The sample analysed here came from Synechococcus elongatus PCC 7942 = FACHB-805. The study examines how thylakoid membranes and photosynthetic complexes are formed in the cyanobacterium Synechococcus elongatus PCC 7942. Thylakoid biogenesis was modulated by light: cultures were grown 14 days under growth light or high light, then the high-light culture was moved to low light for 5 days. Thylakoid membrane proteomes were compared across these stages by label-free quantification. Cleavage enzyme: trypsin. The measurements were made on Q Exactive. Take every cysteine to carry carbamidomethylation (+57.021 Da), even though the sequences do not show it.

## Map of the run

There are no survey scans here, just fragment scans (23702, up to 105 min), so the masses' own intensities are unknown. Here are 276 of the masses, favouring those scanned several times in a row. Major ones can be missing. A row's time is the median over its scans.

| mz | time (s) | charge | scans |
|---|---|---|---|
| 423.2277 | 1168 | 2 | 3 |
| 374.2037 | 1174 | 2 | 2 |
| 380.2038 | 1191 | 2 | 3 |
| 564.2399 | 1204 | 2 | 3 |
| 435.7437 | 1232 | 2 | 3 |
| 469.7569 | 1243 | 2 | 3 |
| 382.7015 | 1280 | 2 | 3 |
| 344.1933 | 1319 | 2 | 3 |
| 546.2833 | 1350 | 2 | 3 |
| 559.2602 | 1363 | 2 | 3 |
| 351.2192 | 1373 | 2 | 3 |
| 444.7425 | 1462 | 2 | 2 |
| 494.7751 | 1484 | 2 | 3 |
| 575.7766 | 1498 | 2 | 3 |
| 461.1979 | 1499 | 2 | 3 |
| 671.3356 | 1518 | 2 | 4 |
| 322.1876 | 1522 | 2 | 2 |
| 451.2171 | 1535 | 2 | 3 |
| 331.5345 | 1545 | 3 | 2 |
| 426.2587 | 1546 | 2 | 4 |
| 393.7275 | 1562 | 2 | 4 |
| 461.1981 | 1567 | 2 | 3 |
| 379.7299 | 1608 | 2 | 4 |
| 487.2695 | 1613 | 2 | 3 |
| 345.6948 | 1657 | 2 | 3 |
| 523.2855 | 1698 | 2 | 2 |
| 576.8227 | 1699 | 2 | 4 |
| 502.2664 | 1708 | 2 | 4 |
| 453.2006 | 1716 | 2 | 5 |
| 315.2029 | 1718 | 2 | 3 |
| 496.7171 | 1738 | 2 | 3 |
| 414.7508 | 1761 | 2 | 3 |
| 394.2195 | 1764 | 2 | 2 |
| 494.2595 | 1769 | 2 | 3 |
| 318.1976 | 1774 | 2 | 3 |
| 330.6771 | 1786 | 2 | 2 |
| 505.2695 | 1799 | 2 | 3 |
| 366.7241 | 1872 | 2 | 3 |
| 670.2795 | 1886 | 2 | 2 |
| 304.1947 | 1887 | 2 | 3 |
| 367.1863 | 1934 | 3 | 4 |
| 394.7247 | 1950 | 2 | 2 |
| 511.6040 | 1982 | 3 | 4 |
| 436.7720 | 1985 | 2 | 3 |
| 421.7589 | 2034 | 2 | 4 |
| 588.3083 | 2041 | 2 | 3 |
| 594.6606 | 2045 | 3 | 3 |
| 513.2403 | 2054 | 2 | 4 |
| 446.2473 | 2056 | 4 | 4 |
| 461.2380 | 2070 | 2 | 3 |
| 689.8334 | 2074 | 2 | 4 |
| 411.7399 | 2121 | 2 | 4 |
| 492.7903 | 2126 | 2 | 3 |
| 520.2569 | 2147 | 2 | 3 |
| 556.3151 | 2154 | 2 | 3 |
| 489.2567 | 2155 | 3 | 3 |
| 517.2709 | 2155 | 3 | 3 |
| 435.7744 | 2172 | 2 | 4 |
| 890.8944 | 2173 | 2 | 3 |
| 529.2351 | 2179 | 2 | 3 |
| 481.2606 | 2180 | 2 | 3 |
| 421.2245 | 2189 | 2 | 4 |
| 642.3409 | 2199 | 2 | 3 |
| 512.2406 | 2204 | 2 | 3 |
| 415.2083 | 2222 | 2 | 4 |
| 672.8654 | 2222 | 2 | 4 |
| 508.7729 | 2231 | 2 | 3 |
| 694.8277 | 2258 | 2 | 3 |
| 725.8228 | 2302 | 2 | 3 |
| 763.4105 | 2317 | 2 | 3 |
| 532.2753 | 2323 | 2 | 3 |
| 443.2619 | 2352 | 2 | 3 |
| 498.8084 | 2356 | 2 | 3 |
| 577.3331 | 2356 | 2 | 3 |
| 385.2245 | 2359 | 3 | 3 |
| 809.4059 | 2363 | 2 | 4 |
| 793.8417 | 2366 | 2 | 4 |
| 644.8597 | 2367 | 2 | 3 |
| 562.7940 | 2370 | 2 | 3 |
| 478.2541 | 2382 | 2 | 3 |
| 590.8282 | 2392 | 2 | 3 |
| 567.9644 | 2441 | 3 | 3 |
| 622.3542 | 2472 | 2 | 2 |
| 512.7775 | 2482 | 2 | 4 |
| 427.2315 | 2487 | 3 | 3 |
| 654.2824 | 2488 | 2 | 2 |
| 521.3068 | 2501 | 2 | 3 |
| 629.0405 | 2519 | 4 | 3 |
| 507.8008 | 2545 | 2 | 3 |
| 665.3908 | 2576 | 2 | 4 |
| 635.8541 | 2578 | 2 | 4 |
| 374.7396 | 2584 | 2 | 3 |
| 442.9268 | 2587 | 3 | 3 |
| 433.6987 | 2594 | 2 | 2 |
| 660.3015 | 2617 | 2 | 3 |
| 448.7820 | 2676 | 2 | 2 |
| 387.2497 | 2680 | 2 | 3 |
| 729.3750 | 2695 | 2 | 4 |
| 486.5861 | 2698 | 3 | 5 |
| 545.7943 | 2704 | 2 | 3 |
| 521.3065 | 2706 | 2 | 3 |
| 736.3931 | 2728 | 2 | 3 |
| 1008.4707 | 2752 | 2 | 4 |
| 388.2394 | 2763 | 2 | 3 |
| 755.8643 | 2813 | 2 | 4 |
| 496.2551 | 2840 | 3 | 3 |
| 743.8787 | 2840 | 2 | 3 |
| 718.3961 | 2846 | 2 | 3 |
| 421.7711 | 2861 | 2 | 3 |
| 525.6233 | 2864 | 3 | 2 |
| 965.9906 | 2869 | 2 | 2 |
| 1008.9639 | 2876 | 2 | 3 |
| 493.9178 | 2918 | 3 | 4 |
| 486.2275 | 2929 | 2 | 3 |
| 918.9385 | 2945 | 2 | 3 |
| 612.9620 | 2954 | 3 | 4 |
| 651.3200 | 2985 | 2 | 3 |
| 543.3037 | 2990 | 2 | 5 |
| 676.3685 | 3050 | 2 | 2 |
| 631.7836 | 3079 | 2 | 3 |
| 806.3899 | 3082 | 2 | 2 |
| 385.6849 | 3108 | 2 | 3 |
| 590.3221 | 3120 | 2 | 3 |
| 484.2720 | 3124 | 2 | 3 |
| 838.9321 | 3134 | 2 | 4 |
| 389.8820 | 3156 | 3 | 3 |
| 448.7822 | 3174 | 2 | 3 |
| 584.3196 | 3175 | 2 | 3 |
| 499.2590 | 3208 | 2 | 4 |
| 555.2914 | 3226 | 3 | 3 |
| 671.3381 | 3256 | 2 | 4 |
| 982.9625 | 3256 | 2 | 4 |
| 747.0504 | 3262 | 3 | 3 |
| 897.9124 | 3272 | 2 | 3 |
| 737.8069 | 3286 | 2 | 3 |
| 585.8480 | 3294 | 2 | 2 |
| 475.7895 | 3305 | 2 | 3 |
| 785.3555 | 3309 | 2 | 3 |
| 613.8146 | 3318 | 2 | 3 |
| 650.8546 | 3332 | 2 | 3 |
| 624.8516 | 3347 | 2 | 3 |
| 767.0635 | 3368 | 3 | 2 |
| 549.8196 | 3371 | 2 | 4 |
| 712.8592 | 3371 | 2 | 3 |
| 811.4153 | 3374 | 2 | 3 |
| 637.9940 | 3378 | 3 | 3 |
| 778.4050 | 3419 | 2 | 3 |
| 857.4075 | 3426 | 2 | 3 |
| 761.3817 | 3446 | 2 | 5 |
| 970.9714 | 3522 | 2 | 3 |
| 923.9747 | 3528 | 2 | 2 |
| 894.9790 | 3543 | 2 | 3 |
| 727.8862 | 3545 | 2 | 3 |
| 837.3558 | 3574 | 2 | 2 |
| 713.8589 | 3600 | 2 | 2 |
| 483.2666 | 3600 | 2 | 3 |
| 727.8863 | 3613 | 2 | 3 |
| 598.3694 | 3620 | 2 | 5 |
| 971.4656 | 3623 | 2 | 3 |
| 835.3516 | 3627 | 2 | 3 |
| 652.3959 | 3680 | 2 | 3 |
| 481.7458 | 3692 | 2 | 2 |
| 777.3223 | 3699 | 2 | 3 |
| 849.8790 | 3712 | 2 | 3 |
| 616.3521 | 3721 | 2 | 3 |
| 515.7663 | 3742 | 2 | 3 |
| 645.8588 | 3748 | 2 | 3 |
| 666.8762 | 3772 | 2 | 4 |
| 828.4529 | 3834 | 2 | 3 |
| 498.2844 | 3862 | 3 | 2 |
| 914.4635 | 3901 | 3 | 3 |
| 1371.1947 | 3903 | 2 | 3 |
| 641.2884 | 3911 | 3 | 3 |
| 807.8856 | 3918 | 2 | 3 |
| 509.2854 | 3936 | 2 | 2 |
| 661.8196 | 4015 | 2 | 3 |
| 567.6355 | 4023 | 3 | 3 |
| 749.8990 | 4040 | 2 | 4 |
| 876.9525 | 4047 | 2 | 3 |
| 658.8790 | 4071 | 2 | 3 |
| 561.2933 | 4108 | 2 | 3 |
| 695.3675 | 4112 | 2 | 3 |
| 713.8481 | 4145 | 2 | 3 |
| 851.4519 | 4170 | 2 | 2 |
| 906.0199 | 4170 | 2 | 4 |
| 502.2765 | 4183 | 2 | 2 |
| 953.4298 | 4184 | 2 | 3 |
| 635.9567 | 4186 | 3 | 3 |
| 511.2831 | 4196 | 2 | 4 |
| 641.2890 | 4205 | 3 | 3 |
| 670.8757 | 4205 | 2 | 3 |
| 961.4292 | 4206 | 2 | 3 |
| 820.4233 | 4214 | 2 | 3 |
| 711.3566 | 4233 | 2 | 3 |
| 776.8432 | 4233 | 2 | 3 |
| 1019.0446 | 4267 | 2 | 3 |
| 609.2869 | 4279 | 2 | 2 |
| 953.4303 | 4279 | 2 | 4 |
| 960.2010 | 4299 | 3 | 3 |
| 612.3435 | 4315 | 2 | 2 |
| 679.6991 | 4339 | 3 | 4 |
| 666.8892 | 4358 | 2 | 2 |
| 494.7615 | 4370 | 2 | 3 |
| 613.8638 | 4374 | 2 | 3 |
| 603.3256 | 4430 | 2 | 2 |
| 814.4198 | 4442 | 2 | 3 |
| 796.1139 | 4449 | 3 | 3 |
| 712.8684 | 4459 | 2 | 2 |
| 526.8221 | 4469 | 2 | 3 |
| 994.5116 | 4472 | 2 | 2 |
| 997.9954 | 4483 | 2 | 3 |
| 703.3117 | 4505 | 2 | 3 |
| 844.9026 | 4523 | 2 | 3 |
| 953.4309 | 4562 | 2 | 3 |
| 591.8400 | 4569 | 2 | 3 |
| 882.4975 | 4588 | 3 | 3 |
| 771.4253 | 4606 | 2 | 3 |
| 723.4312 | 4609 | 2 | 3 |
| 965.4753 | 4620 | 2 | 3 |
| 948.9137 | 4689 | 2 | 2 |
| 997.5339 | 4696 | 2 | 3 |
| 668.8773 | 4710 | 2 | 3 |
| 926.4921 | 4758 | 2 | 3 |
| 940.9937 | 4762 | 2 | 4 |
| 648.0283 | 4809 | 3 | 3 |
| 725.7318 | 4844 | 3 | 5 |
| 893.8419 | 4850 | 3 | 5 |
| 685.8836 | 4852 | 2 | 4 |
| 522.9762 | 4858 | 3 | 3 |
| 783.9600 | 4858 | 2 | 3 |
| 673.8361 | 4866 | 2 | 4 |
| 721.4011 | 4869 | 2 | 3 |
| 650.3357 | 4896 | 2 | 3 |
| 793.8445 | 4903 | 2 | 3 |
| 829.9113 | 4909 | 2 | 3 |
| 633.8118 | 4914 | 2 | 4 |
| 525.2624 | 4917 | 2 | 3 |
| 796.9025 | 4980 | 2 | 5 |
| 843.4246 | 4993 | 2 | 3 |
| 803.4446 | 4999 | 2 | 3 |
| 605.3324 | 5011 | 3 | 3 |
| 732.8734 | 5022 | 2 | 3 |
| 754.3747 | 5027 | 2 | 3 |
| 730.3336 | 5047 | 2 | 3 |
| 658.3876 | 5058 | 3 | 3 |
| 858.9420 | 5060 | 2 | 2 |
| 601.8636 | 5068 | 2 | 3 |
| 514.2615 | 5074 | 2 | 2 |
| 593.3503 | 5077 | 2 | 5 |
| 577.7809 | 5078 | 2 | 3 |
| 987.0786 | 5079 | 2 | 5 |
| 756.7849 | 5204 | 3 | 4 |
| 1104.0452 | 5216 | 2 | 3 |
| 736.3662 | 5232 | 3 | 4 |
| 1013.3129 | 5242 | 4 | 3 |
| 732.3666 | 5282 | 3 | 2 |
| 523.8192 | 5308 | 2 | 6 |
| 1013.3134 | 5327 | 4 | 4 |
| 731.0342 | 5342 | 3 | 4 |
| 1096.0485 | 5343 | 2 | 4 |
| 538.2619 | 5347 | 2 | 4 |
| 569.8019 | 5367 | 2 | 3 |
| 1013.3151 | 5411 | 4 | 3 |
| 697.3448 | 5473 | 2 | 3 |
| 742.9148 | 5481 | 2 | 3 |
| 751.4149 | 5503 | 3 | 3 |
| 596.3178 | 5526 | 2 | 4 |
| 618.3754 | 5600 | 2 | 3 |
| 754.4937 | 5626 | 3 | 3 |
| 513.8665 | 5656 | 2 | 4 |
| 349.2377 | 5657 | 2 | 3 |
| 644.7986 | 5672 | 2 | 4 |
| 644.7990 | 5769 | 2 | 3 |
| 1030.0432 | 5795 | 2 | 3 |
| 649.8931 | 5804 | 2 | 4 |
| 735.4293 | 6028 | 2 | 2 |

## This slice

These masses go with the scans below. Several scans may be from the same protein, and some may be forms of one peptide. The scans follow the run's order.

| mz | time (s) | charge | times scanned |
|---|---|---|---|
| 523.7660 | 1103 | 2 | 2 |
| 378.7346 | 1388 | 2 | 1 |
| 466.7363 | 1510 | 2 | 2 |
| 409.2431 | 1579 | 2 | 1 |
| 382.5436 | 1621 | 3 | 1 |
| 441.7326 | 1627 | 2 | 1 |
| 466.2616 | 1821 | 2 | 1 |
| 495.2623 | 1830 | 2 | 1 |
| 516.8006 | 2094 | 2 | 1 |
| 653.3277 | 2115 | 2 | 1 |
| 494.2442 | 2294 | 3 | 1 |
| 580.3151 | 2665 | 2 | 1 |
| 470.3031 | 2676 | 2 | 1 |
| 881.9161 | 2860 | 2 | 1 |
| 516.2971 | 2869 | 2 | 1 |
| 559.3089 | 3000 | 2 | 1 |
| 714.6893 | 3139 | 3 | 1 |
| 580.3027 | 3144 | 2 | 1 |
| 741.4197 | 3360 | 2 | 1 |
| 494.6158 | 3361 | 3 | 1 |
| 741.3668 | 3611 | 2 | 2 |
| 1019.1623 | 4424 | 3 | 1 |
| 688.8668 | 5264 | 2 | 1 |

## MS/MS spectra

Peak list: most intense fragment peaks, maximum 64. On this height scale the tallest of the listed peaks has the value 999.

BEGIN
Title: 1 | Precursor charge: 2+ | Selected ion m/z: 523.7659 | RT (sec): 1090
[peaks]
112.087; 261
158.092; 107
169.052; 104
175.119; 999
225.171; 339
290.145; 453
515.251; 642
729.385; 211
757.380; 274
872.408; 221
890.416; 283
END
Best candidate: RIQETEDR (favoured)
Protein: DNA-directed RNA polymerase subunit beta' (rpoC2, Q31N15), if the peptide is right
Peak annotations: 112.087: immonium R-NH3 | 158.092: y1-NH3 | 175.119: y1 | 290.145: y2 | 515.251: precursor-NH3 2+ | 729.385: a6 | 757.380: b6 | 872.408: b7 | 890.416: y7

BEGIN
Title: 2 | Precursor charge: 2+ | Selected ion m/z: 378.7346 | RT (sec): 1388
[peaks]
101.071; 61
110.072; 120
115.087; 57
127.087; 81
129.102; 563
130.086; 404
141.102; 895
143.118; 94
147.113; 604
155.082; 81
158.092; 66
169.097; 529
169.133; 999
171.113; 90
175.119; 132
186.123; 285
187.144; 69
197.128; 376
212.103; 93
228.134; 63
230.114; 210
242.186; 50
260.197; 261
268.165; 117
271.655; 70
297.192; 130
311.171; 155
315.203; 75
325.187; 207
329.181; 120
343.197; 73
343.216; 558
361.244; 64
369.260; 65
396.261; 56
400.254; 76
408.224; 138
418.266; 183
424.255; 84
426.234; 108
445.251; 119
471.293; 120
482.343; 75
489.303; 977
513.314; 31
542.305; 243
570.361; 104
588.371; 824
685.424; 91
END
Best candidate: APVAGTIK (secure)
Protein: DNA-directed RNA polymerase subunit beta' (rpoC2, Q31N15)
Peak annotations: 129.102: y1-H2O | 130.086: y1-NH3 | 141.102: a2 | 143.118: int(VA-CO) | 147.113: y1 | 169.097: b2 | 169.133: int(PV-CO) | 171.113: int(VA) | 197.128: int(PV) | 212.103: int(AGT-H2O) | 228.134: int(VAG) | 230.114: int(AGT) | 242.186: y2-H2O | 260.197: y2 | 268.165: b3 | 325.187: int(PVAG) | 329.181: int(VAGT) | 343.197: int(AGTI) | 343.216: y7 2+ | 361.244: y3 | 400.254: y4-H2O | 418.266: y4 | 426.234: int(PVAGT) | 471.293: y5-H2O | 489.303: y5 | 570.361: y6-H2O | 588.371: y6 | 685.424: y7

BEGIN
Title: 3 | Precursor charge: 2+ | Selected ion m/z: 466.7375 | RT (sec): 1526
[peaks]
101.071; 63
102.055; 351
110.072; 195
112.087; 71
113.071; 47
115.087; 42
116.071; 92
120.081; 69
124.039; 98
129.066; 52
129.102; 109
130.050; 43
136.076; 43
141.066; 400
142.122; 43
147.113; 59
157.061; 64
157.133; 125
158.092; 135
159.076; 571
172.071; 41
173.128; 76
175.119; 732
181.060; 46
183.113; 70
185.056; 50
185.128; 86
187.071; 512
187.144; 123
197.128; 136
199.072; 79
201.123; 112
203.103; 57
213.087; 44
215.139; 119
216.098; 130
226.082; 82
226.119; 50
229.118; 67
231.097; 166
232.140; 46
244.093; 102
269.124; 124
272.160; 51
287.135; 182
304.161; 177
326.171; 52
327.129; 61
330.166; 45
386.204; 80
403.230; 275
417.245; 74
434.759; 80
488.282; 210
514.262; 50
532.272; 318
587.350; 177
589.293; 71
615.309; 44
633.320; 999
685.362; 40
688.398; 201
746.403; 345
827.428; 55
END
Best candidate: GEITEVER (secure)
Protein: DNA-directed RNA polymerase subunit beta' (rpoC2, Q31N15)
Peak annotations: 102.055: immonium E | 112.087: immonium R-NH3 | 158.092: y1-NH3 | 159.076: a2 | 175.119: y1 | 187.071: b2 | 187.144: int(IT-CO) | 197.128: int(IT-H2O) | 201.123: int(EV-CO) | 203.103: int(TE-CO) | 213.087: int(TE-H2O) | 215.139: int(IT) | 229.118: int(EV) | 231.097: int(TE) | 272.160: a3 | 287.135: y2-NH3 | 304.161: y2 | 330.166: int(TEV) | 386.204: y3-NH3 | 403.230: y3 | 514.262: y4-H2O | 532.272: y4 | 615.309: y5-H2O | 633.320: y5 | 746.403: y6

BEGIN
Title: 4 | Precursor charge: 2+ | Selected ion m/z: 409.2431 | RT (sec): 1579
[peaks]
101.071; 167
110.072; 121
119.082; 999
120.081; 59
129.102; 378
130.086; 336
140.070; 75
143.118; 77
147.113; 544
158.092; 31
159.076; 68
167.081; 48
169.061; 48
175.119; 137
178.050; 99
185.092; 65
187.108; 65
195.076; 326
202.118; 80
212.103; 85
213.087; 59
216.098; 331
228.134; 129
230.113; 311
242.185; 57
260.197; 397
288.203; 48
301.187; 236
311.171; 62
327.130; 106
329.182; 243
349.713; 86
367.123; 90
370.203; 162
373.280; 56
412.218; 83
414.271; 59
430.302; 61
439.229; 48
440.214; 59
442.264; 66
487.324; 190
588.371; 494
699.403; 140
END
Best candidate: TQTGGLLK (secure)
Protein: DNA-directed RNA polymerase subunit beta' (rpoC2, Q31N15)
Peak annotations: 101.071: immonium Q | 129.102: y1-H2O | 130.086: y1-NH3 | 147.113: y1 | 202.118: a2 | 212.103: b2-H2O | 213.087: b2-NH3 | 216.098: int(TGG) | 228.134: int(GGL) | 230.113: b2 | 242.185: y2-H2O | 260.197: y2 | 329.182: int(TGGL) | 349.713: y7-H2O 2+ | 373.280: y3 | 430.302: y4 | 487.324: y5 | 588.371: y6 | 699.403: y7-NH3

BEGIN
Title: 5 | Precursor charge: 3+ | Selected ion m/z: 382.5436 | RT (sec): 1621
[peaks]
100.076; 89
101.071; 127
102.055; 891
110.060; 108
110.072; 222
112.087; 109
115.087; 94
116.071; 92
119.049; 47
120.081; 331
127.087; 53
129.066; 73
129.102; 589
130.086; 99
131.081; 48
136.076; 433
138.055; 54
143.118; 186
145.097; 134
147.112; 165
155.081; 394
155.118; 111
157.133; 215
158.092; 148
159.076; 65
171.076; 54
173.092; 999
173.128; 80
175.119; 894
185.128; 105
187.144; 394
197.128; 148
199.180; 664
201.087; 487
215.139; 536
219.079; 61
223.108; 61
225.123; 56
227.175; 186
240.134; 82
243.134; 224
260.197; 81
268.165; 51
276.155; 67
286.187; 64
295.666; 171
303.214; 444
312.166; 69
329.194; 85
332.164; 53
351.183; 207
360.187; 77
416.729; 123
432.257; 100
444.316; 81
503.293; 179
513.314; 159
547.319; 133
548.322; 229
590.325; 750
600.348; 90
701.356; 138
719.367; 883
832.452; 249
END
Best candidate: AELLESAEKR (secure)
Protein: DNA-directed RNA polymerase subunit beta' (rpoC2, Q31N15)
Peak annotations: 102.055: immonium E | 112.087: immonium R-NH3 | 131.081: int(SA-CO) | 158.092: y1-NH3 | 159.076: int(SA) | 173.092: a2 | 175.119: y1 | 199.180: int(LL-CO) | 201.087: b2 | 215.139: int(EL-CO) | 225.123: int(EL-H2O) | 227.175: int(LL) | 243.134: int(EL) | 286.187: y2-NH3 | 295.666: y5 2+ | 303.214: y2 | 351.183: y6-H2O 2+ | 360.187: y6 2+ | 416.729: y7 2+ | 432.257: y3 | 503.293: y4 | 590.325: y5 | 701.356: y6-H2O | 719.367: y6 | 832.452: y7

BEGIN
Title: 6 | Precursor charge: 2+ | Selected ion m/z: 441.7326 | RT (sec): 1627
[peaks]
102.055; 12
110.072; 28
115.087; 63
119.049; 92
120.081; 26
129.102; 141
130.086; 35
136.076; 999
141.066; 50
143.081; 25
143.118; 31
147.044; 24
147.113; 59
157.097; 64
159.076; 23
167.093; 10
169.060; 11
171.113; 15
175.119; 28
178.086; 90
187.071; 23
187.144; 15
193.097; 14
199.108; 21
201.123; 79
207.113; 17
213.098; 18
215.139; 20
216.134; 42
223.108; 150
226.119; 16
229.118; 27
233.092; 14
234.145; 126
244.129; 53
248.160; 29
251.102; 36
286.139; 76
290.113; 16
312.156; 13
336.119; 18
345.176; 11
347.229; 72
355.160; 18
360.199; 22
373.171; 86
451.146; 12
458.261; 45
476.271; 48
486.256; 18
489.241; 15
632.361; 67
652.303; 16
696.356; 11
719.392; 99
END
Best candidate: YSGVEISK (secure)
Protein: DNA-directed RNA polymerase subunit beta' (rpoC2, Q31N15)
Peak annotations: 102.055: immonium E | 129.102: y1-H2O | 130.086: y1-NH3 | 136.076: immonium Y | 147.113: y1 | 157.097: int(GV) | 201.123: int(IS) | 216.134: y2-H2O | 223.108: a2 | 226.119: int(SGV-H2O) | 229.118: int(VE) | 233.092: b2-H2O | 234.145: y2 | 244.129: int(SGV) | 251.102: b2 | 286.139: int(GVE) | 290.113: b3-H2O | 347.229: y3 | 360.199: y7 2+ | 373.171: int(SGVE) | 458.261: y4-H2O | 476.271: y4 | 632.361: y6 | 719.392: y7

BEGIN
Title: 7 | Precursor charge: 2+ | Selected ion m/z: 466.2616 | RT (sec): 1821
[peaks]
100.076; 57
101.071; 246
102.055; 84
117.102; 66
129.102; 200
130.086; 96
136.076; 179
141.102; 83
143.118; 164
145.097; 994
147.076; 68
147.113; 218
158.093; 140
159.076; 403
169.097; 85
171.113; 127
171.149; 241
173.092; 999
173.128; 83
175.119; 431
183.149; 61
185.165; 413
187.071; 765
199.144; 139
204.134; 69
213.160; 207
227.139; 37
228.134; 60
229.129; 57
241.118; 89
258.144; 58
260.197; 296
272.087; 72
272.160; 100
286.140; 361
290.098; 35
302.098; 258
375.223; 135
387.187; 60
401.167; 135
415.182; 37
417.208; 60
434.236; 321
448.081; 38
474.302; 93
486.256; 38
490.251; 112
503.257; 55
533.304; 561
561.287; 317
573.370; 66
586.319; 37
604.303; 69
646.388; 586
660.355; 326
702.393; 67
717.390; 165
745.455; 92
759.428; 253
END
Best candidate: TAVVADDLK (probable)
Protein: DNA-directed RNA polymerase subunit beta' (rpoC2, Q31N15)
Peak annotations: 129.102: y1-H2O | 130.086: y1-NH3 | 145.097: a2 | 147.113: y1 | 173.092: b2 | 260.197: y2 | 272.160: b3 | 286.140: int(VAD) | 302.098: int(ADD) | 375.223: y3 | 401.167: int(VADD) | 415.182: int(ADDL) | 490.251: y4 | 561.287: y5 | 660.355: y6 | 759.428: y7

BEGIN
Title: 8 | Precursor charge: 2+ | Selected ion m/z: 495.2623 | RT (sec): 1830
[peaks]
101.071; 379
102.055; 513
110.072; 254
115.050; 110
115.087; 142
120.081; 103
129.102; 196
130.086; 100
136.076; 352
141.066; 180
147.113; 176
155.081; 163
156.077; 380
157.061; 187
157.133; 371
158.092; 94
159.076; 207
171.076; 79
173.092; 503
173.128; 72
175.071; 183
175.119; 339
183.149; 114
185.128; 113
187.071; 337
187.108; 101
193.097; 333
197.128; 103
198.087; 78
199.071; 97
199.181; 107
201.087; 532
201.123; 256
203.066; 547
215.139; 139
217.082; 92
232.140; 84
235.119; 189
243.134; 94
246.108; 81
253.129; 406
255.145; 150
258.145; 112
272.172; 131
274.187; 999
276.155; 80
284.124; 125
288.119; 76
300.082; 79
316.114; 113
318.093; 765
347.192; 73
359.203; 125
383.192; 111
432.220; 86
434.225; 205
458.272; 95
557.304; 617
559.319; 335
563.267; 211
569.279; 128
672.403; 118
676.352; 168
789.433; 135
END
Compared with scan 5, the neutral mass is about 156.10 Da lighter. Shared peaks include that scan's b2. Shifted by that mass: that scan's y2 to 147.113 (y1 here), y3 to 276.155 (y2 here), y4 to 347.192 (y3 here), y5 to 434.225 (y4 here), y6 to 563.267 (y5 here).
Best candidate: AELLESAEK (secure)
Protein: DNA-directed RNA polymerase subunit beta' (rpoC2, Q31N15)
Peak annotations: 102.055: immonium E | 129.102: y1-H2O | 130.086: y1-NH3 | 147.113: y1 | 173.092: a2 | 201.087: b2 | 258.145: y2-H2O | 276.155: y2 | 347.192: y3 | 434.225: y4 | 563.267: y5 | 676.352: y6 | 789.433: y7
Likely co-fragmented peptide: ADEITVSPR (2+, m/z 494.26): 175.119: y1 | 187.071: b2 | 272.172: y2 | 316.114: b3 | 359.203: y3 | 458.272: y4 | 559.319: y5 | 672.403: y6

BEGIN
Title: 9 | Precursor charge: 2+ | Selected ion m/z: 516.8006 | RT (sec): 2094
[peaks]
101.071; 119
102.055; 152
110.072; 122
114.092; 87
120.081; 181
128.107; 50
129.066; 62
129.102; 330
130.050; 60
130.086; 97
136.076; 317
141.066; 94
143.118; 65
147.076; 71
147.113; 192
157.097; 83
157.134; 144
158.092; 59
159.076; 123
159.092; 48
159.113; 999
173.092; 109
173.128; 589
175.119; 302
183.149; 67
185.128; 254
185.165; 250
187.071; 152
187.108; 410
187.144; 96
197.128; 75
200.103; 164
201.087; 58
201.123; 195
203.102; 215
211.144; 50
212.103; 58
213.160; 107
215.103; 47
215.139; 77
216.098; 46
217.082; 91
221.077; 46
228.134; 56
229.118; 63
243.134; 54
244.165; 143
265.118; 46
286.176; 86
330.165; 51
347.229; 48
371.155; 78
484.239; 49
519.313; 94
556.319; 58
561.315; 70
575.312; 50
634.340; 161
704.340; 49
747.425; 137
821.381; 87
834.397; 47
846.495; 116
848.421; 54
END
Best candidate: SVVLDTATVK (secure)
Protein: DNA-directed RNA polymerase subunit beta' (rpoC2, Q31N15)
Peak annotations: 129.102: y1-H2O | 130.086: y1-NH3 | 147.113: y1 | 159.113: a2 | 187.108: b2 | 286.176: b3 | 330.165: int(LDT) | 347.229: y3 | 519.313: y5 | 634.340: y6 | 747.425: y7 | 846.495: y8

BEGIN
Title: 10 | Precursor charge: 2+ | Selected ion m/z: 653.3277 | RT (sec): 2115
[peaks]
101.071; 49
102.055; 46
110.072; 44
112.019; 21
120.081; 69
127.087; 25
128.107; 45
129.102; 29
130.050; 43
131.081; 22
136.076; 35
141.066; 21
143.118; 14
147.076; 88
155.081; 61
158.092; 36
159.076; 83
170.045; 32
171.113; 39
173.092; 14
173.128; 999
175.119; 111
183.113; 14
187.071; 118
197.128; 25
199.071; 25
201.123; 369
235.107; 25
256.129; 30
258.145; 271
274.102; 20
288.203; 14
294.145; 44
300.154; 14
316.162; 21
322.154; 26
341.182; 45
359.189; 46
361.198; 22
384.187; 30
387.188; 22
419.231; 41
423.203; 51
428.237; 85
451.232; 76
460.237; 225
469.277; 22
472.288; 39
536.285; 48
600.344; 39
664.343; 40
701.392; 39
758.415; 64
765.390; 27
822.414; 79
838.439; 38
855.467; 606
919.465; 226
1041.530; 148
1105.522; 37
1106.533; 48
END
Best candidate: SIGEPGTQLTM[Oxidation]R (secure)
Protein: DNA-directed RNA polymerase subunit beta' (rpoC2, Q31N15)
Peak annotations: 101.071: immonium Q | 102.055: immonium E | 127.087: int(PG-CO) | 131.081: int(GT-CO) | 141.066: int(GT-H2O) | 143.118: int(IG-CO) | 155.081: int(PG) | 158.092: y1-NH3 | 159.076: int(GT) | 171.113: int(IG) | 173.128: a2 | 175.119: y1 | 183.113: b2-H2O | 187.071: int(GE) | 201.123: b2 | 256.129: int(PGT) | 258.145: b3 | 300.154: int(IGE) | 322.154: y2 | 384.187: int(PGTQ) | 387.188: b4 | 423.203: y3 | 428.237: y8-CH4SO 2+ | 451.232: y8-H2O 2+ | 460.237: y8 2+ | 472.288: y4-CH4SO | 536.285: y4 | 600.344: y5-CH4SO | 664.343: y5 | 701.392: y6-CH4SO | 758.415: y7-CH4SO | 765.390: y6 | 822.414: y7 | 855.467: y8-CH4SO | 919.465: y8 | 1041.530: y10-CH4SO | 1105.522: y10 | 1106.533: y10 M+1

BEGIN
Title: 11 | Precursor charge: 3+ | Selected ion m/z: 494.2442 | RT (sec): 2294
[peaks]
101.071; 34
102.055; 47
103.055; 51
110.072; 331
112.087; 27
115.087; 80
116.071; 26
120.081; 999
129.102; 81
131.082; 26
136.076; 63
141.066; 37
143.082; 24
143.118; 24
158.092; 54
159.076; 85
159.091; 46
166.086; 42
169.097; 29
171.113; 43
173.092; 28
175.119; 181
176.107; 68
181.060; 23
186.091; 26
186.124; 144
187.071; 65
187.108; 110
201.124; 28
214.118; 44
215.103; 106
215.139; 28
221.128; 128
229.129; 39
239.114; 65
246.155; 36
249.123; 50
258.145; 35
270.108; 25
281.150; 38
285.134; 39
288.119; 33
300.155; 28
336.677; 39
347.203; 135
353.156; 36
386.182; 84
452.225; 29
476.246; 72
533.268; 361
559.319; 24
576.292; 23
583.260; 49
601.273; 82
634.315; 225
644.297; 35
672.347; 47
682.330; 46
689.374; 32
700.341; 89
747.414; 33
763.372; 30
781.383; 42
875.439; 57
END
Best candidate: TFHTGGVFTGETAR (secure)
Protein: DNA-directed RNA polymerase subunit beta' (rpoC2, Q31N15)
Peak annotations: 102.055: immonium E | 110.072: immonium H | 112.087: immonium R-NH3 | 120.081: immonium F | 131.082: int(TG-CO) | 141.066: int(TG-H2O) | 158.092: y1-NH3 | 159.076: int(TG) | 173.092: int(TA) | 175.119: y1 | 187.071: int(GE) | 214.118: int(GGV) | 221.128: a2 | 229.129: y2-NH3 | 239.114: int(HT) | 246.155: y2 | 249.123: b2 | 270.108: int(TGE-H2O) | 285.134: int(FH) | 288.119: int(TGE) | 347.203: y3 | 353.156: int(HTGG) | 386.182: b3 | 476.246: y4 | 533.268: y5 | 583.260: b6-H2O | 601.273: b6 | 634.315: y6 | 672.347: a7 | 682.330: b7-H2O | 700.341: b7 | 763.372: y7-H2O | 781.383: y7

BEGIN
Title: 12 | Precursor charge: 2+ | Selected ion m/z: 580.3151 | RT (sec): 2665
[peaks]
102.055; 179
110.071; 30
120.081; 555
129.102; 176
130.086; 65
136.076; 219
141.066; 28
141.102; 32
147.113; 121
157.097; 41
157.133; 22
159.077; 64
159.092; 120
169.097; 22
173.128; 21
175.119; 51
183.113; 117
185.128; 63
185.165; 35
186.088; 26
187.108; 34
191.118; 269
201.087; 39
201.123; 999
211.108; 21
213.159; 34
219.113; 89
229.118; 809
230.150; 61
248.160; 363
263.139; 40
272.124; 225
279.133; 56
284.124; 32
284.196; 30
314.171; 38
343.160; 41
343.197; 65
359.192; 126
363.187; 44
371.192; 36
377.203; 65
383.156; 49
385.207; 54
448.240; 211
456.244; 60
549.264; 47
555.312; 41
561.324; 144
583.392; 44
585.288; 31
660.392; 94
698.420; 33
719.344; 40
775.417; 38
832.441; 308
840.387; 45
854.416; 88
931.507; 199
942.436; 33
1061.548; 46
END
Best candidate: VEVGDVLAETK (secure)
Protein: DNA-directed RNA polymerase subunit beta' (rpoC2, Q31N15)
Peak annotations: 102.055: immonium E | 129.102: y1-H2O | 130.086: y1-NH3 | 147.113: y1 | 157.097: int(VG) | 157.133: int(LA-CO) | 185.128: int(LA) | 185.165: int(VL-CO) | 201.087: int(AE) | 201.123: a2 | 211.108: b2-H2O | 213.159: int(VL) | 229.118: b2 | 230.150: y2-H2O | 248.160: y2 | 272.124: int(VGD) | 284.196: int(VLA) | 314.171: int(LAE) | 359.192: y3-H2O | 371.192: int(VGDV) | 377.203: y3 | 385.207: b4 | 448.240: y4 | 561.324: y5 | 660.392: y6 | 775.417: y7 | 832.441: y8 | 931.507: y9

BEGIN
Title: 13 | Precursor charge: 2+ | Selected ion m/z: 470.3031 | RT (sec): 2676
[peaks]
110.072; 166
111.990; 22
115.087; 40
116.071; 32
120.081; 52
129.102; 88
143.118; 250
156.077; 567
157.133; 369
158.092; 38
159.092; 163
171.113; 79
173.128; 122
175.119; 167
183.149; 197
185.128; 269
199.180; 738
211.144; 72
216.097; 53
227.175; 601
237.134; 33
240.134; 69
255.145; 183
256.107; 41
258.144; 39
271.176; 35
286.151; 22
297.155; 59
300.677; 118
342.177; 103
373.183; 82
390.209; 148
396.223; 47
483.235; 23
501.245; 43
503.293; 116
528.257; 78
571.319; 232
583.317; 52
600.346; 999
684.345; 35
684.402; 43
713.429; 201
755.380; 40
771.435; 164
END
Best candidate: ILIPISQR (secure)
Protein: DNA-directed RNA polymerase subunit beta' (rpoC2, Q31N15)
Peak annotations: 158.092: y1-NH3 | 175.119: y1 | 183.149: int(IP-CO) | 199.180: a2 | 211.144: int(IP) | 216.097: int(SQ) | 227.175: b2 | 286.151: y2-NH3 | 300.677: y5 2+ | 373.183: y3-NH3 | 390.209: y3 | 503.293: y4 | 583.317: y5-NH3 | 600.346: y5 | 713.429: y6
Likely co-fragmented peptide: IAAGVWSVH (2+, m/z 470.26): 156.077: y1 | 185.128: b2 | 255.145: y2 | 342.177: y3 | 528.257: y4 | 684.345: y6 | 755.380: y7

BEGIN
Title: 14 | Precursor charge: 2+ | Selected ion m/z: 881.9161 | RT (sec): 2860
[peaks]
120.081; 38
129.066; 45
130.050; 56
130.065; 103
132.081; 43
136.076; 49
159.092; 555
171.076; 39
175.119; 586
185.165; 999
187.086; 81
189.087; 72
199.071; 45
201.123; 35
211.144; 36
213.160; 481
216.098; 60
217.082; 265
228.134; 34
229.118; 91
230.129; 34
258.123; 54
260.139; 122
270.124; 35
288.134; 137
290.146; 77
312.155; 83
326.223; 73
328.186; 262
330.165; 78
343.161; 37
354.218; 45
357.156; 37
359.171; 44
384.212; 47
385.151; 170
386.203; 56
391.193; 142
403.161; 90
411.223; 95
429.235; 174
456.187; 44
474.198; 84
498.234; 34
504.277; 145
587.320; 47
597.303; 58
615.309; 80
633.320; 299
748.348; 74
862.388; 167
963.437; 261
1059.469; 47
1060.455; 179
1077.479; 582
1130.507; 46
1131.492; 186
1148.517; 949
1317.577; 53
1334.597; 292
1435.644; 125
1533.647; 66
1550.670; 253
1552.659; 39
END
Best candidate: VIDTWANTNDELTDR (secure)
Protein: DNA-directed RNA polymerase subunit beta' (rpoC2, Q31N15)
Peak annotations: 159.092: immonium W | 175.119: y1 | 185.165: a2 | 189.087: int(DT-CO) | 199.071: int(DT-H2O) | 201.123: int(ID-CO) | 213.160: b2 | 216.098: int(NT) | 217.082: int(DT) | 229.118: int(ID) | 230.129: int(WA-CO) | 258.123: int(WA) | 260.139: int(TW-CO) | 270.124: int(TW-H2O) | 288.134: int(TW) | 290.146: y2 | 312.155: int(IDT-H2O) | 328.186: b3 | 330.165: int(IDT) | 359.171: int(TWA) | 385.151: int(DTW-H2O) | 391.193: y3 | 403.161: int(DTW) | 411.223: b4-H2O | 429.235: b4 | 474.198: int(DTWA) | 504.277: y4 | 587.320: a5 | 597.303: b5-H2O | 615.309: b5 | 633.320: y5 | 748.348: y6 | 862.388: y7 | 963.437: y8 | 1059.469: y9-H2O | 1060.455: y9-NH3 | 1077.479: y9 | 1130.507: b10 | 1131.492: y10-NH3 | 1148.517: y10 | 1317.577: y11-NH3 | 1334.597: y11 | 1435.644: y12 | 1533.647: y13-NH3 | 1550.670: y13

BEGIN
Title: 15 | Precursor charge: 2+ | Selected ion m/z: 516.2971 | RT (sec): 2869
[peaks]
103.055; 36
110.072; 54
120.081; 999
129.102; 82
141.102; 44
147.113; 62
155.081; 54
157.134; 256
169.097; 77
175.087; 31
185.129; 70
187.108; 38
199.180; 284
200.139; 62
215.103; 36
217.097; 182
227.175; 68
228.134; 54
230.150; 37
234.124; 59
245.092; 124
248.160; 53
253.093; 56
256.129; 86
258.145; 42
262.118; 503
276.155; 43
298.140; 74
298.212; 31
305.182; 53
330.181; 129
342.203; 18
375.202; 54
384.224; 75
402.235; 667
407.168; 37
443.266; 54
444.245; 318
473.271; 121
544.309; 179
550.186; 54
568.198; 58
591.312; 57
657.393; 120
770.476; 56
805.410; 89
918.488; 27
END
Best candidate: FNLLAAPGTK (secure)
Protein: DNA-directed RNA polymerase subunit beta' (rpoC2, Q31N15)
Peak annotations: 120.081: immonium F | 129.102: y1-H2O | 141.102: int(AP-CO) | 147.113: y1 | 155.081: int(PG) | 157.134: int(LA-CO) | 169.097: int(AP) | 185.129: int(LA) | 199.180: int(LL-CO) | 227.175: int(LL) | 228.134: y5-H2O 2+ | 230.150: y2-H2O | 234.124: a2 | 245.092: b2-NH3 | 248.160: y2 | 256.129: int(PGT) | 262.118: b2 | 298.212: int(LLA) | 305.182: y3 | 375.202: b3 | 384.224: y4-H2O | 402.235: y4 | 473.271: y5 | 544.309: y6 | 657.393: y7 | 770.476: y8

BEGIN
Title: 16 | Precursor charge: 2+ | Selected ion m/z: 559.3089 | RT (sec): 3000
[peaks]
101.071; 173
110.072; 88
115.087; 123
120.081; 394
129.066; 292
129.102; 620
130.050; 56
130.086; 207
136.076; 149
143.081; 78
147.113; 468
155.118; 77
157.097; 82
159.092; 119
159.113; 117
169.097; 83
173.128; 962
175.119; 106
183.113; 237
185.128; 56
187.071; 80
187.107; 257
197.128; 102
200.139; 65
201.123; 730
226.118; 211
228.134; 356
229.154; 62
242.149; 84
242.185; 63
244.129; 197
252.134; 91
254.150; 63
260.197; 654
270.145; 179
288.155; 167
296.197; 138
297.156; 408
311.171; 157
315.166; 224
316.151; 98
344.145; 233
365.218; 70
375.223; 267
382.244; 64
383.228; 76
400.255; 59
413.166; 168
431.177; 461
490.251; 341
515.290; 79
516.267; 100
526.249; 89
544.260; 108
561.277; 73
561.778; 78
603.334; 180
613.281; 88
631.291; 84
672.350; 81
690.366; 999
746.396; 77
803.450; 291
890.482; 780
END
Best candidate: AGVSISIDDLK (secure)
Protein: DNA-directed RNA polymerase subunit beta' (rpoC2, Q31N15)
Peak annotations: 101.071: a2 | 129.066: b2 | 129.102: y1-H2O | 130.086: y1-NH3 | 147.113: y1 | 157.097: int(GV) | 159.113: int(VS-CO) | 169.097: int(VS-H2O) | 173.128: int(SI-CO) | 183.113: int(SI-H2O) | 187.107: int(VS) | 200.139: a3 | 201.123: int(SI) | 226.118: int(GVS-H2O) | 228.134: b3 | 242.185: y2-H2O | 244.129: int(GVS) | 260.197: y2 | 270.145: int(SIS-H2O) | 288.155: int(SIS) | 297.156: b4-H2O | 315.166: b4 | 316.151: int(SID) | 344.145: int(IDD) | 375.223: y3 | 431.177: int(SIDD) | 490.251: y4 | 603.334: y5 | 672.350: y6-H2O | 690.366: y6 | 803.450: y7 | 890.482: y8

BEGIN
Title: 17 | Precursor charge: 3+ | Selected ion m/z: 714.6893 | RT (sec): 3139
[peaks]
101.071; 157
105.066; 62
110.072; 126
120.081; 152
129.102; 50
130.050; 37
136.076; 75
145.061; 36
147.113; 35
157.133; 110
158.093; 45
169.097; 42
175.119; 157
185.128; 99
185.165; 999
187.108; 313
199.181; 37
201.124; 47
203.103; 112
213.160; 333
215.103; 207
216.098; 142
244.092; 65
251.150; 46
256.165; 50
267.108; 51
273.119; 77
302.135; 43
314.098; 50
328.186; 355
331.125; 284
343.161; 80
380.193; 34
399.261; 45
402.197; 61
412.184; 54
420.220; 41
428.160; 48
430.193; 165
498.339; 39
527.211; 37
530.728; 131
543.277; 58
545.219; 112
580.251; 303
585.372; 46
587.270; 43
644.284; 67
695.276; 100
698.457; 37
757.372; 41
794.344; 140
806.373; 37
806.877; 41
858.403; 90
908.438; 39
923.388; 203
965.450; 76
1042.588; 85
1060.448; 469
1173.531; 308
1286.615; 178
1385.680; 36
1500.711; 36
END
Best candidate: LVDVSQDVIIHEVDCGTSR (secure)
Protein: DNA-directed RNA polymerase subunit beta' (rpoC2, Q31N15)
Peak annotations: 101.071: immonium Q | 110.072: immonium H | 158.093: y1-NH3 | 169.097: int(VS-H2O) | 175.119: y1 | 185.165: a2 | 187.108: int(VS) | 213.160: b2 | 215.103: int(VD) | 216.098: int(SQ) | 244.092: int(QD) | 251.150: int(IH) | 267.108: int(HE) | 302.135: int(DVS) | 328.186: b3 | 331.125: int(SQD) | 343.161: int(QDV) | 380.193: int(IHE) | 420.220: y4 | 430.193: int(DVSQ) | 530.728: y9 2+ | 580.251: y5 | 587.270: y10 2+ | 695.276: y6 | 757.372: b7 | 794.344: y7 | 806.373: y14-NH3 2+ | 806.877: y14-NH3 2+ M+1 | 858.403: y15 2+ | 923.388: y8 | 965.450: y17 2+ | 1060.448: y9 | 1173.531: y10 | 1286.615: y11 | 1385.680: y12 | 1500.711: y13

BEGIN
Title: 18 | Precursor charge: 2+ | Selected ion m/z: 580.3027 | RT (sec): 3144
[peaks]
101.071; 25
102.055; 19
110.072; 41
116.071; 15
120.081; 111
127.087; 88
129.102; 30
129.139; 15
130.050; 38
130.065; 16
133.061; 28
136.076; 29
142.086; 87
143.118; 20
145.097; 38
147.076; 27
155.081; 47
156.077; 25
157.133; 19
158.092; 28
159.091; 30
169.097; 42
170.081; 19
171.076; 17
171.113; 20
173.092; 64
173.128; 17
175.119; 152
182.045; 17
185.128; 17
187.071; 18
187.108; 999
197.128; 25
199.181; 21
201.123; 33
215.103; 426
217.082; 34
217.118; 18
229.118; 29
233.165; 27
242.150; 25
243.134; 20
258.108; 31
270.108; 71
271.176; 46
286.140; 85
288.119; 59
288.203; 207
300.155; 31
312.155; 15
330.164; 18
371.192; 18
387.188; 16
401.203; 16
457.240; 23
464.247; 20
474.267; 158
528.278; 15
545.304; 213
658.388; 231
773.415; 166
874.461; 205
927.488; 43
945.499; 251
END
Best candidate: DVATDLAGEIR (secure)
Protein: DNA-directed RNA polymerase subunit beta' (rpoC2, Q31N15)
Peak annotations: 102.055: immonium E | 143.118: int(VA-CO) | 145.097: int(AT-CO) | 155.081: int(AT-H2O) | 157.133: int(LA-CO) | 158.092: y1-NH3 | 171.113: int(VA) | 173.092: int(AT) | 175.119: y1 | 185.128: int(LA) | 187.071: int(GE) | 187.108: a2 | 201.123: int(DL-CO) | 215.103: b2 | 217.082: int(TD) | 229.118: int(DL) | 242.150: int(LAG) | 243.134: int(EI) | 258.108: int(AGE) | 270.108: int(ATD-H2O) | 271.176: y2-NH3 | 286.140: b3 | 288.119: int(ATD) | 288.203: y2 | 300.155: int(DLA) | 312.155: int(TDL-H2O) | 330.164: int(TDL) | 371.192: int(LAGE) | 387.188: b4 | 401.203: int(ATDL) | 457.240: y4-NH3 | 464.247: y9-H2O 2+ | 474.267: y4 | 528.278: y5-NH3 | 545.304: y5 | 658.388: y6 | 773.415: y7 | 874.461: y8 | 927.488: y9-H2O | 945.499: y9

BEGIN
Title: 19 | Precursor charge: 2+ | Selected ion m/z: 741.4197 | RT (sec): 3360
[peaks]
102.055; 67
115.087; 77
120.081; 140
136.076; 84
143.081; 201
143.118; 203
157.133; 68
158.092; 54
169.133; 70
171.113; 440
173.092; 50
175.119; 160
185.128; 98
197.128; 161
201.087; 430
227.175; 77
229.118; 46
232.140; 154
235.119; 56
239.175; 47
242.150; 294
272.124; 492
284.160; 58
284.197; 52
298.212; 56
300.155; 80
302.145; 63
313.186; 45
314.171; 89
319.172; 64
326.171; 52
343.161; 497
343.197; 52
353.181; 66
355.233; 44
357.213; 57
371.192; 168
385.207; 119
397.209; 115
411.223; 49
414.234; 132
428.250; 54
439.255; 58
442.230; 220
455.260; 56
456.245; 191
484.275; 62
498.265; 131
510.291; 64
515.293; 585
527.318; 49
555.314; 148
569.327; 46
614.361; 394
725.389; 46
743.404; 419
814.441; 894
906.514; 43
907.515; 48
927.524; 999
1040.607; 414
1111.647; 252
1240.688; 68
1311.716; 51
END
Best candidate: VAAEAILAEVPVSGR (secure)
Protein: DNA-directed RNA polymerase subunit beta' (rpoC2, Q31N15)
Peak annotations: 102.055: immonium E | 115.087: int(AA-CO) | 143.081: int(AA) | 143.118: a2 | 157.133: int(AI-CO) | 158.092: y1-NH3 | 169.133: int(VP-CO) | 171.113: b2 | 173.092: int(AE-CO) | 175.119: y1 | 185.128: int(AI) | 197.128: int(VP) | 201.087: int(AE) | 227.175: int(IL) | 229.118: int(EV) | 232.140: y2 | 242.150: b3 | 272.124: int(AAE) | 284.160: int(PVS) | 298.212: int(AIL) | 300.155: int(AEV) | 302.145: y3-NH3 | 314.171: int(EAI) | 319.172: y3 | 326.171: int(EVP) | 343.161: int(AAEA) | 343.197: a4 | 353.181: b4-H2O | 371.192: b4 | 385.207: int(AEAI) | 397.209: int(AEVP) | 414.234: a5 | 442.230: b5 | 455.260: y9-H2O 2+ | 498.265: y5-NH3 | 515.293: y5 | 527.318: a6 | 555.314: b6 | 614.361: y6 | 725.389: y7-H2O | 743.404: y7 | 814.441: y8 | 927.524: y9 | 1040.607: y10 | 1111.647: y11 | 1240.688: y12 | 1311.716: y13

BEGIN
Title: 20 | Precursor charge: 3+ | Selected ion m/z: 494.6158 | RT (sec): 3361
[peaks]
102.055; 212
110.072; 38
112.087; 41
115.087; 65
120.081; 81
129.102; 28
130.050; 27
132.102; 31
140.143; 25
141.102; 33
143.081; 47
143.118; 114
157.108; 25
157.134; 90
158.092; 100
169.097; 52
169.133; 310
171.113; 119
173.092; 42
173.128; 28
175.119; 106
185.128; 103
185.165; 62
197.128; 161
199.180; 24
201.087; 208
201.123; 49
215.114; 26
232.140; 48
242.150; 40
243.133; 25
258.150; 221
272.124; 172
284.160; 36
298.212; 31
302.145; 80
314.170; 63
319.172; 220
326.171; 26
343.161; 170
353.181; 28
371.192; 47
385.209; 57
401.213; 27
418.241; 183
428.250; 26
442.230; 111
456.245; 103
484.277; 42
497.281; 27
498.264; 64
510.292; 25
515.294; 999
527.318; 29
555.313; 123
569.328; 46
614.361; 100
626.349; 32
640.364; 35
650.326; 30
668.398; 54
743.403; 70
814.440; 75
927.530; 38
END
Same neutral mass as scan 19, at another charge and at about the same time. The peaks in common include that scan's y1, y2, y3, y5, y6, y7, y8 and y9.
Best candidate: VAAEAILAEVPVSGR (secure)
Protein: DNA-directed RNA polymerase subunit beta' (rpoC2, Q31N15)
Peak annotations: 102.055: immonium E | 112.087: immonium R-NH3 | 115.087: int(AA-CO) | 143.081: int(AA) | 143.118: a2 | 157.108: y1-H2O | 157.134: int(AI-CO) | 158.092: y1-NH3 | 169.133: int(VP-CO) | 171.113: b2 | 173.092: int(AE-CO) | 175.119: y1 | 185.128: int(AI) | 197.128: int(VP) | 201.087: int(AE) | 215.114: y2-NH3 | 232.140: y2 | 242.150: b3 | 258.150: y5 2+ | 272.124: int(AAE) | 284.160: int(PVS) | 298.212: int(AIL) | 302.145: y3-NH3 | 314.170: int(EAI) | 319.172: y3 | 326.171: int(EVP) | 343.161: int(AAEA) | 353.181: b4-H2O | 371.192: b4 | 385.209: int(AEAI) | 401.213: y4-NH3 | 418.241: y4 | 442.230: b5 | 497.281: y5-H2O | 498.264: y5-NH3 | 515.294: y5 | 527.318: a6 | 555.313: b6 | 614.361: y6 | 668.398: b7 | 743.403: y7 | 814.440: y8 | 927.530: y9

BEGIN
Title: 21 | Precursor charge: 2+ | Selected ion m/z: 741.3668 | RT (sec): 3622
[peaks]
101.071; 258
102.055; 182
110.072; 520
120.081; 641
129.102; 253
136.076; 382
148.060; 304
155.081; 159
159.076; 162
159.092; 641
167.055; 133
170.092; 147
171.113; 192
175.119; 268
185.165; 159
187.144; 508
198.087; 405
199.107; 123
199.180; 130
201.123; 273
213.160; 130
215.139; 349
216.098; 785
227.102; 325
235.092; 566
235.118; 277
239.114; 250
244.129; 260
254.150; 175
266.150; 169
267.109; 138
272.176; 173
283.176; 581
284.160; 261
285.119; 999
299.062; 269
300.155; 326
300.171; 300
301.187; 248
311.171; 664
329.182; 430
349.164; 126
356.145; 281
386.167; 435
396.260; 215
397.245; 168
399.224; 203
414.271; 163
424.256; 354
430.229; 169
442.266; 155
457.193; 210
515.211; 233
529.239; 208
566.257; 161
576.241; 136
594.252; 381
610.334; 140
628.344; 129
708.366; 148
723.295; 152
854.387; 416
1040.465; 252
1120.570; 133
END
Best candidate: GGTLLWIPEETHE (secure)
Protein: DNA-directed RNA polymerase subunit beta' (rpoC2, Q31N15)
Peak annotations: 102.055: immonium E | 110.072: immonium H | 148.060: y1 | 159.092: immonium W | 198.087: b3-H2O | 216.098: b3 | 267.109: y2-H2O | 285.119: y2 | 301.187: a4 | 311.171: b4-H2O | 329.182: b4 | 356.145: int(PEE) | 386.167: y3 | 414.271: a5 | 424.256: b5-H2O | 442.266: b5 | 457.193: int(PEET) | 515.211: y4 | 594.252: int(PEETH) | 610.334: b6-H2O | 628.344: b6 | 723.295: y6-H2O | 854.387: y7 | 1040.465: y8

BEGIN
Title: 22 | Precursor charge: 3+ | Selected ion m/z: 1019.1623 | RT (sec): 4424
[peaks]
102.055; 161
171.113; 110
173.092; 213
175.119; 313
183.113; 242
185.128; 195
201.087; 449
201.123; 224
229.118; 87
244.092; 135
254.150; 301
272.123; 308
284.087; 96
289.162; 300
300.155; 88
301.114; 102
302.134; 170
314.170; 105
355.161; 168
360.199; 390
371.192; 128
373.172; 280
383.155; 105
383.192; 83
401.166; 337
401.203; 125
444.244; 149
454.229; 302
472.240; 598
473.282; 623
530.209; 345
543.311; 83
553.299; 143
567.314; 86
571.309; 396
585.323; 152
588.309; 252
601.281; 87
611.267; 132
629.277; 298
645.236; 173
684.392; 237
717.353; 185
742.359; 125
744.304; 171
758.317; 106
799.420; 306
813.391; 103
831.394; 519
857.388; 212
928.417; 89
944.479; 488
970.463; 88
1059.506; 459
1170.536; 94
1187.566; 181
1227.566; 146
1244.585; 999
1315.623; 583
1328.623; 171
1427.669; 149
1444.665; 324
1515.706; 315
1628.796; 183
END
Best candidate: VTAEAVLDPSTDEVLAEAGQDINEDLANR (secure)
Protein: DNA-directed RNA polymerase subunit beta' (rpoC2, Q31N15)
Peak annotations: 102.055: immonium E | 171.113: int(AV) | 173.092: int(TA) | 175.119: y1 | 183.113: b2-H2O | 185.128: int(LA) | 201.087: int(AE) | 201.123: b2 | 229.118: int(LD) | 244.092: int(QD) | 254.150: b3-H2O | 272.123: int(AEA) | 289.162: y2 | 300.155: int(EAV) | 301.114: int(GQD) | 302.134: int(TAE) | 314.170: int(LAE) | 360.199: y3 | 371.192: int(AEAV) | 373.172: int(TAEA) | 383.192: b4-H2O | 401.166: int(DPST) | 401.203: b4 | 444.244: a5 | 454.229: b5-H2O | 472.240: b5 | 473.282: y4 | 530.209: int(PSTDE) | 543.311: a6 | 553.299: b6-H2O | 571.309: b6 | 588.309: y5 | 629.277: int(PSTDEV) | 684.392: b7 | 717.353: y6 | 799.420: b8 | 813.391: y7-H2O | 831.394: y7 | 944.479: y8 | 1059.506: y9 | 1170.536: y10-NH3 | 1187.566: y10 | 1227.566: y11-NH3 | 1244.585: y11 | 1315.623: y12 | 1328.623: b13 | 1444.665: y13 | 1515.706: y14 | 1628.796: y15

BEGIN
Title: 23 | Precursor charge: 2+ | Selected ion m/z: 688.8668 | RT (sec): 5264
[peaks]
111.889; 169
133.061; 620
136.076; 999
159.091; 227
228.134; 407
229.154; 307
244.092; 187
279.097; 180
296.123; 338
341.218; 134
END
Best candidate: GGLLWVLAGDVYN (favoured)
Protein: DNA-directed RNA polymerase subunit beta' (rpoC2, Q31N15), if the peptide is right
Peak annotations: 133.061: y1 | 136.076: immonium Y | 159.091: immonium W | 228.134: b3 | 244.092: int(AGD) | 279.097: y2-NH3 | 296.123: y2 | 341.218: b4

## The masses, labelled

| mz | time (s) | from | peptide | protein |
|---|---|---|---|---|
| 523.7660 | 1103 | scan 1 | RIQETEDR (uncertain) | rpoC2, if the peptide is right |
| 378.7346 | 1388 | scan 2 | APVAGTIK | rpoC2 |
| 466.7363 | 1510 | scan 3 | GEITEVER | rpoC2 |
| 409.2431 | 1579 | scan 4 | TQTGGLLK | rpoC2 |
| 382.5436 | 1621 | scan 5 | AELLESAEKR | rpoC2 |
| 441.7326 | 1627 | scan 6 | YSGVEISK | rpoC2 |
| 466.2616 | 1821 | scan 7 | TAVVADDLK | rpoC2 |
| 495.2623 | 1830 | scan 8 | AELLESAEK | rpoC2 |
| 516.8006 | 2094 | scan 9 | SVVLDTATVK | rpoC2 |
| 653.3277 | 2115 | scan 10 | SIGEPGTQLTM[Oxidation]R | rpoC2 |
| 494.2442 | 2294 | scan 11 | TFHTGGVFTGETAR | rpoC2 |
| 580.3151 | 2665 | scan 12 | VEVGDVLAETK | rpoC2 |
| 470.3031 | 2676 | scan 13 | ILIPISQR | rpoC2 |
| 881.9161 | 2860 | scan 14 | VIDTWANTNDELTDR | rpoC2 |
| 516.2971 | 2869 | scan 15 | FNLLAAPGTK | rpoC2 |
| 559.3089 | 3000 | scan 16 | AGVSISIDDLK | rpoC2 |
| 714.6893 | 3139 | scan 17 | LVDVSQDVIIHEVDCGTSR | rpoC2 |
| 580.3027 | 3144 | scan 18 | DVATDLAGEIR | rpoC2 |
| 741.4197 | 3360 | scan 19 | VAAEAILAEVPVSGR | rpoC2 |
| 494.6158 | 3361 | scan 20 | VAAEAILAEVPVSGR | rpoC2 |
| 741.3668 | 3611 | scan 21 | GGTLLWIPEETHE | rpoC2 |
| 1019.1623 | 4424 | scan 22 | VTAEAVLDPSTDEVLAEAGQDINEDLANR | rpoC2 |
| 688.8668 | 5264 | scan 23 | GGLLWVLAGDVYN (uncertain) | rpoC2, if the peptide is right |

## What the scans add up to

- Scans 2, 3, 4, 5, 6, 7, 8, 9, 10, 11, 12, 13, 14, 15, 16, 17, 18, 19, 20, 21 and 22: 20 peptides of DNA-directed RNA polymerase subunit beta' (rpoC2, Q31N15). These scans cover residues 36-44, 54-64, 70-79, 90-97, 101-115, 207-225, 238-245, 250-278, 329-354, 358-365, 419-433, 444-454, 504-514, 543-552, 572-581, 598-613 and 628-640 of its 1318 residues. Scans 1 and 23 may belong here too.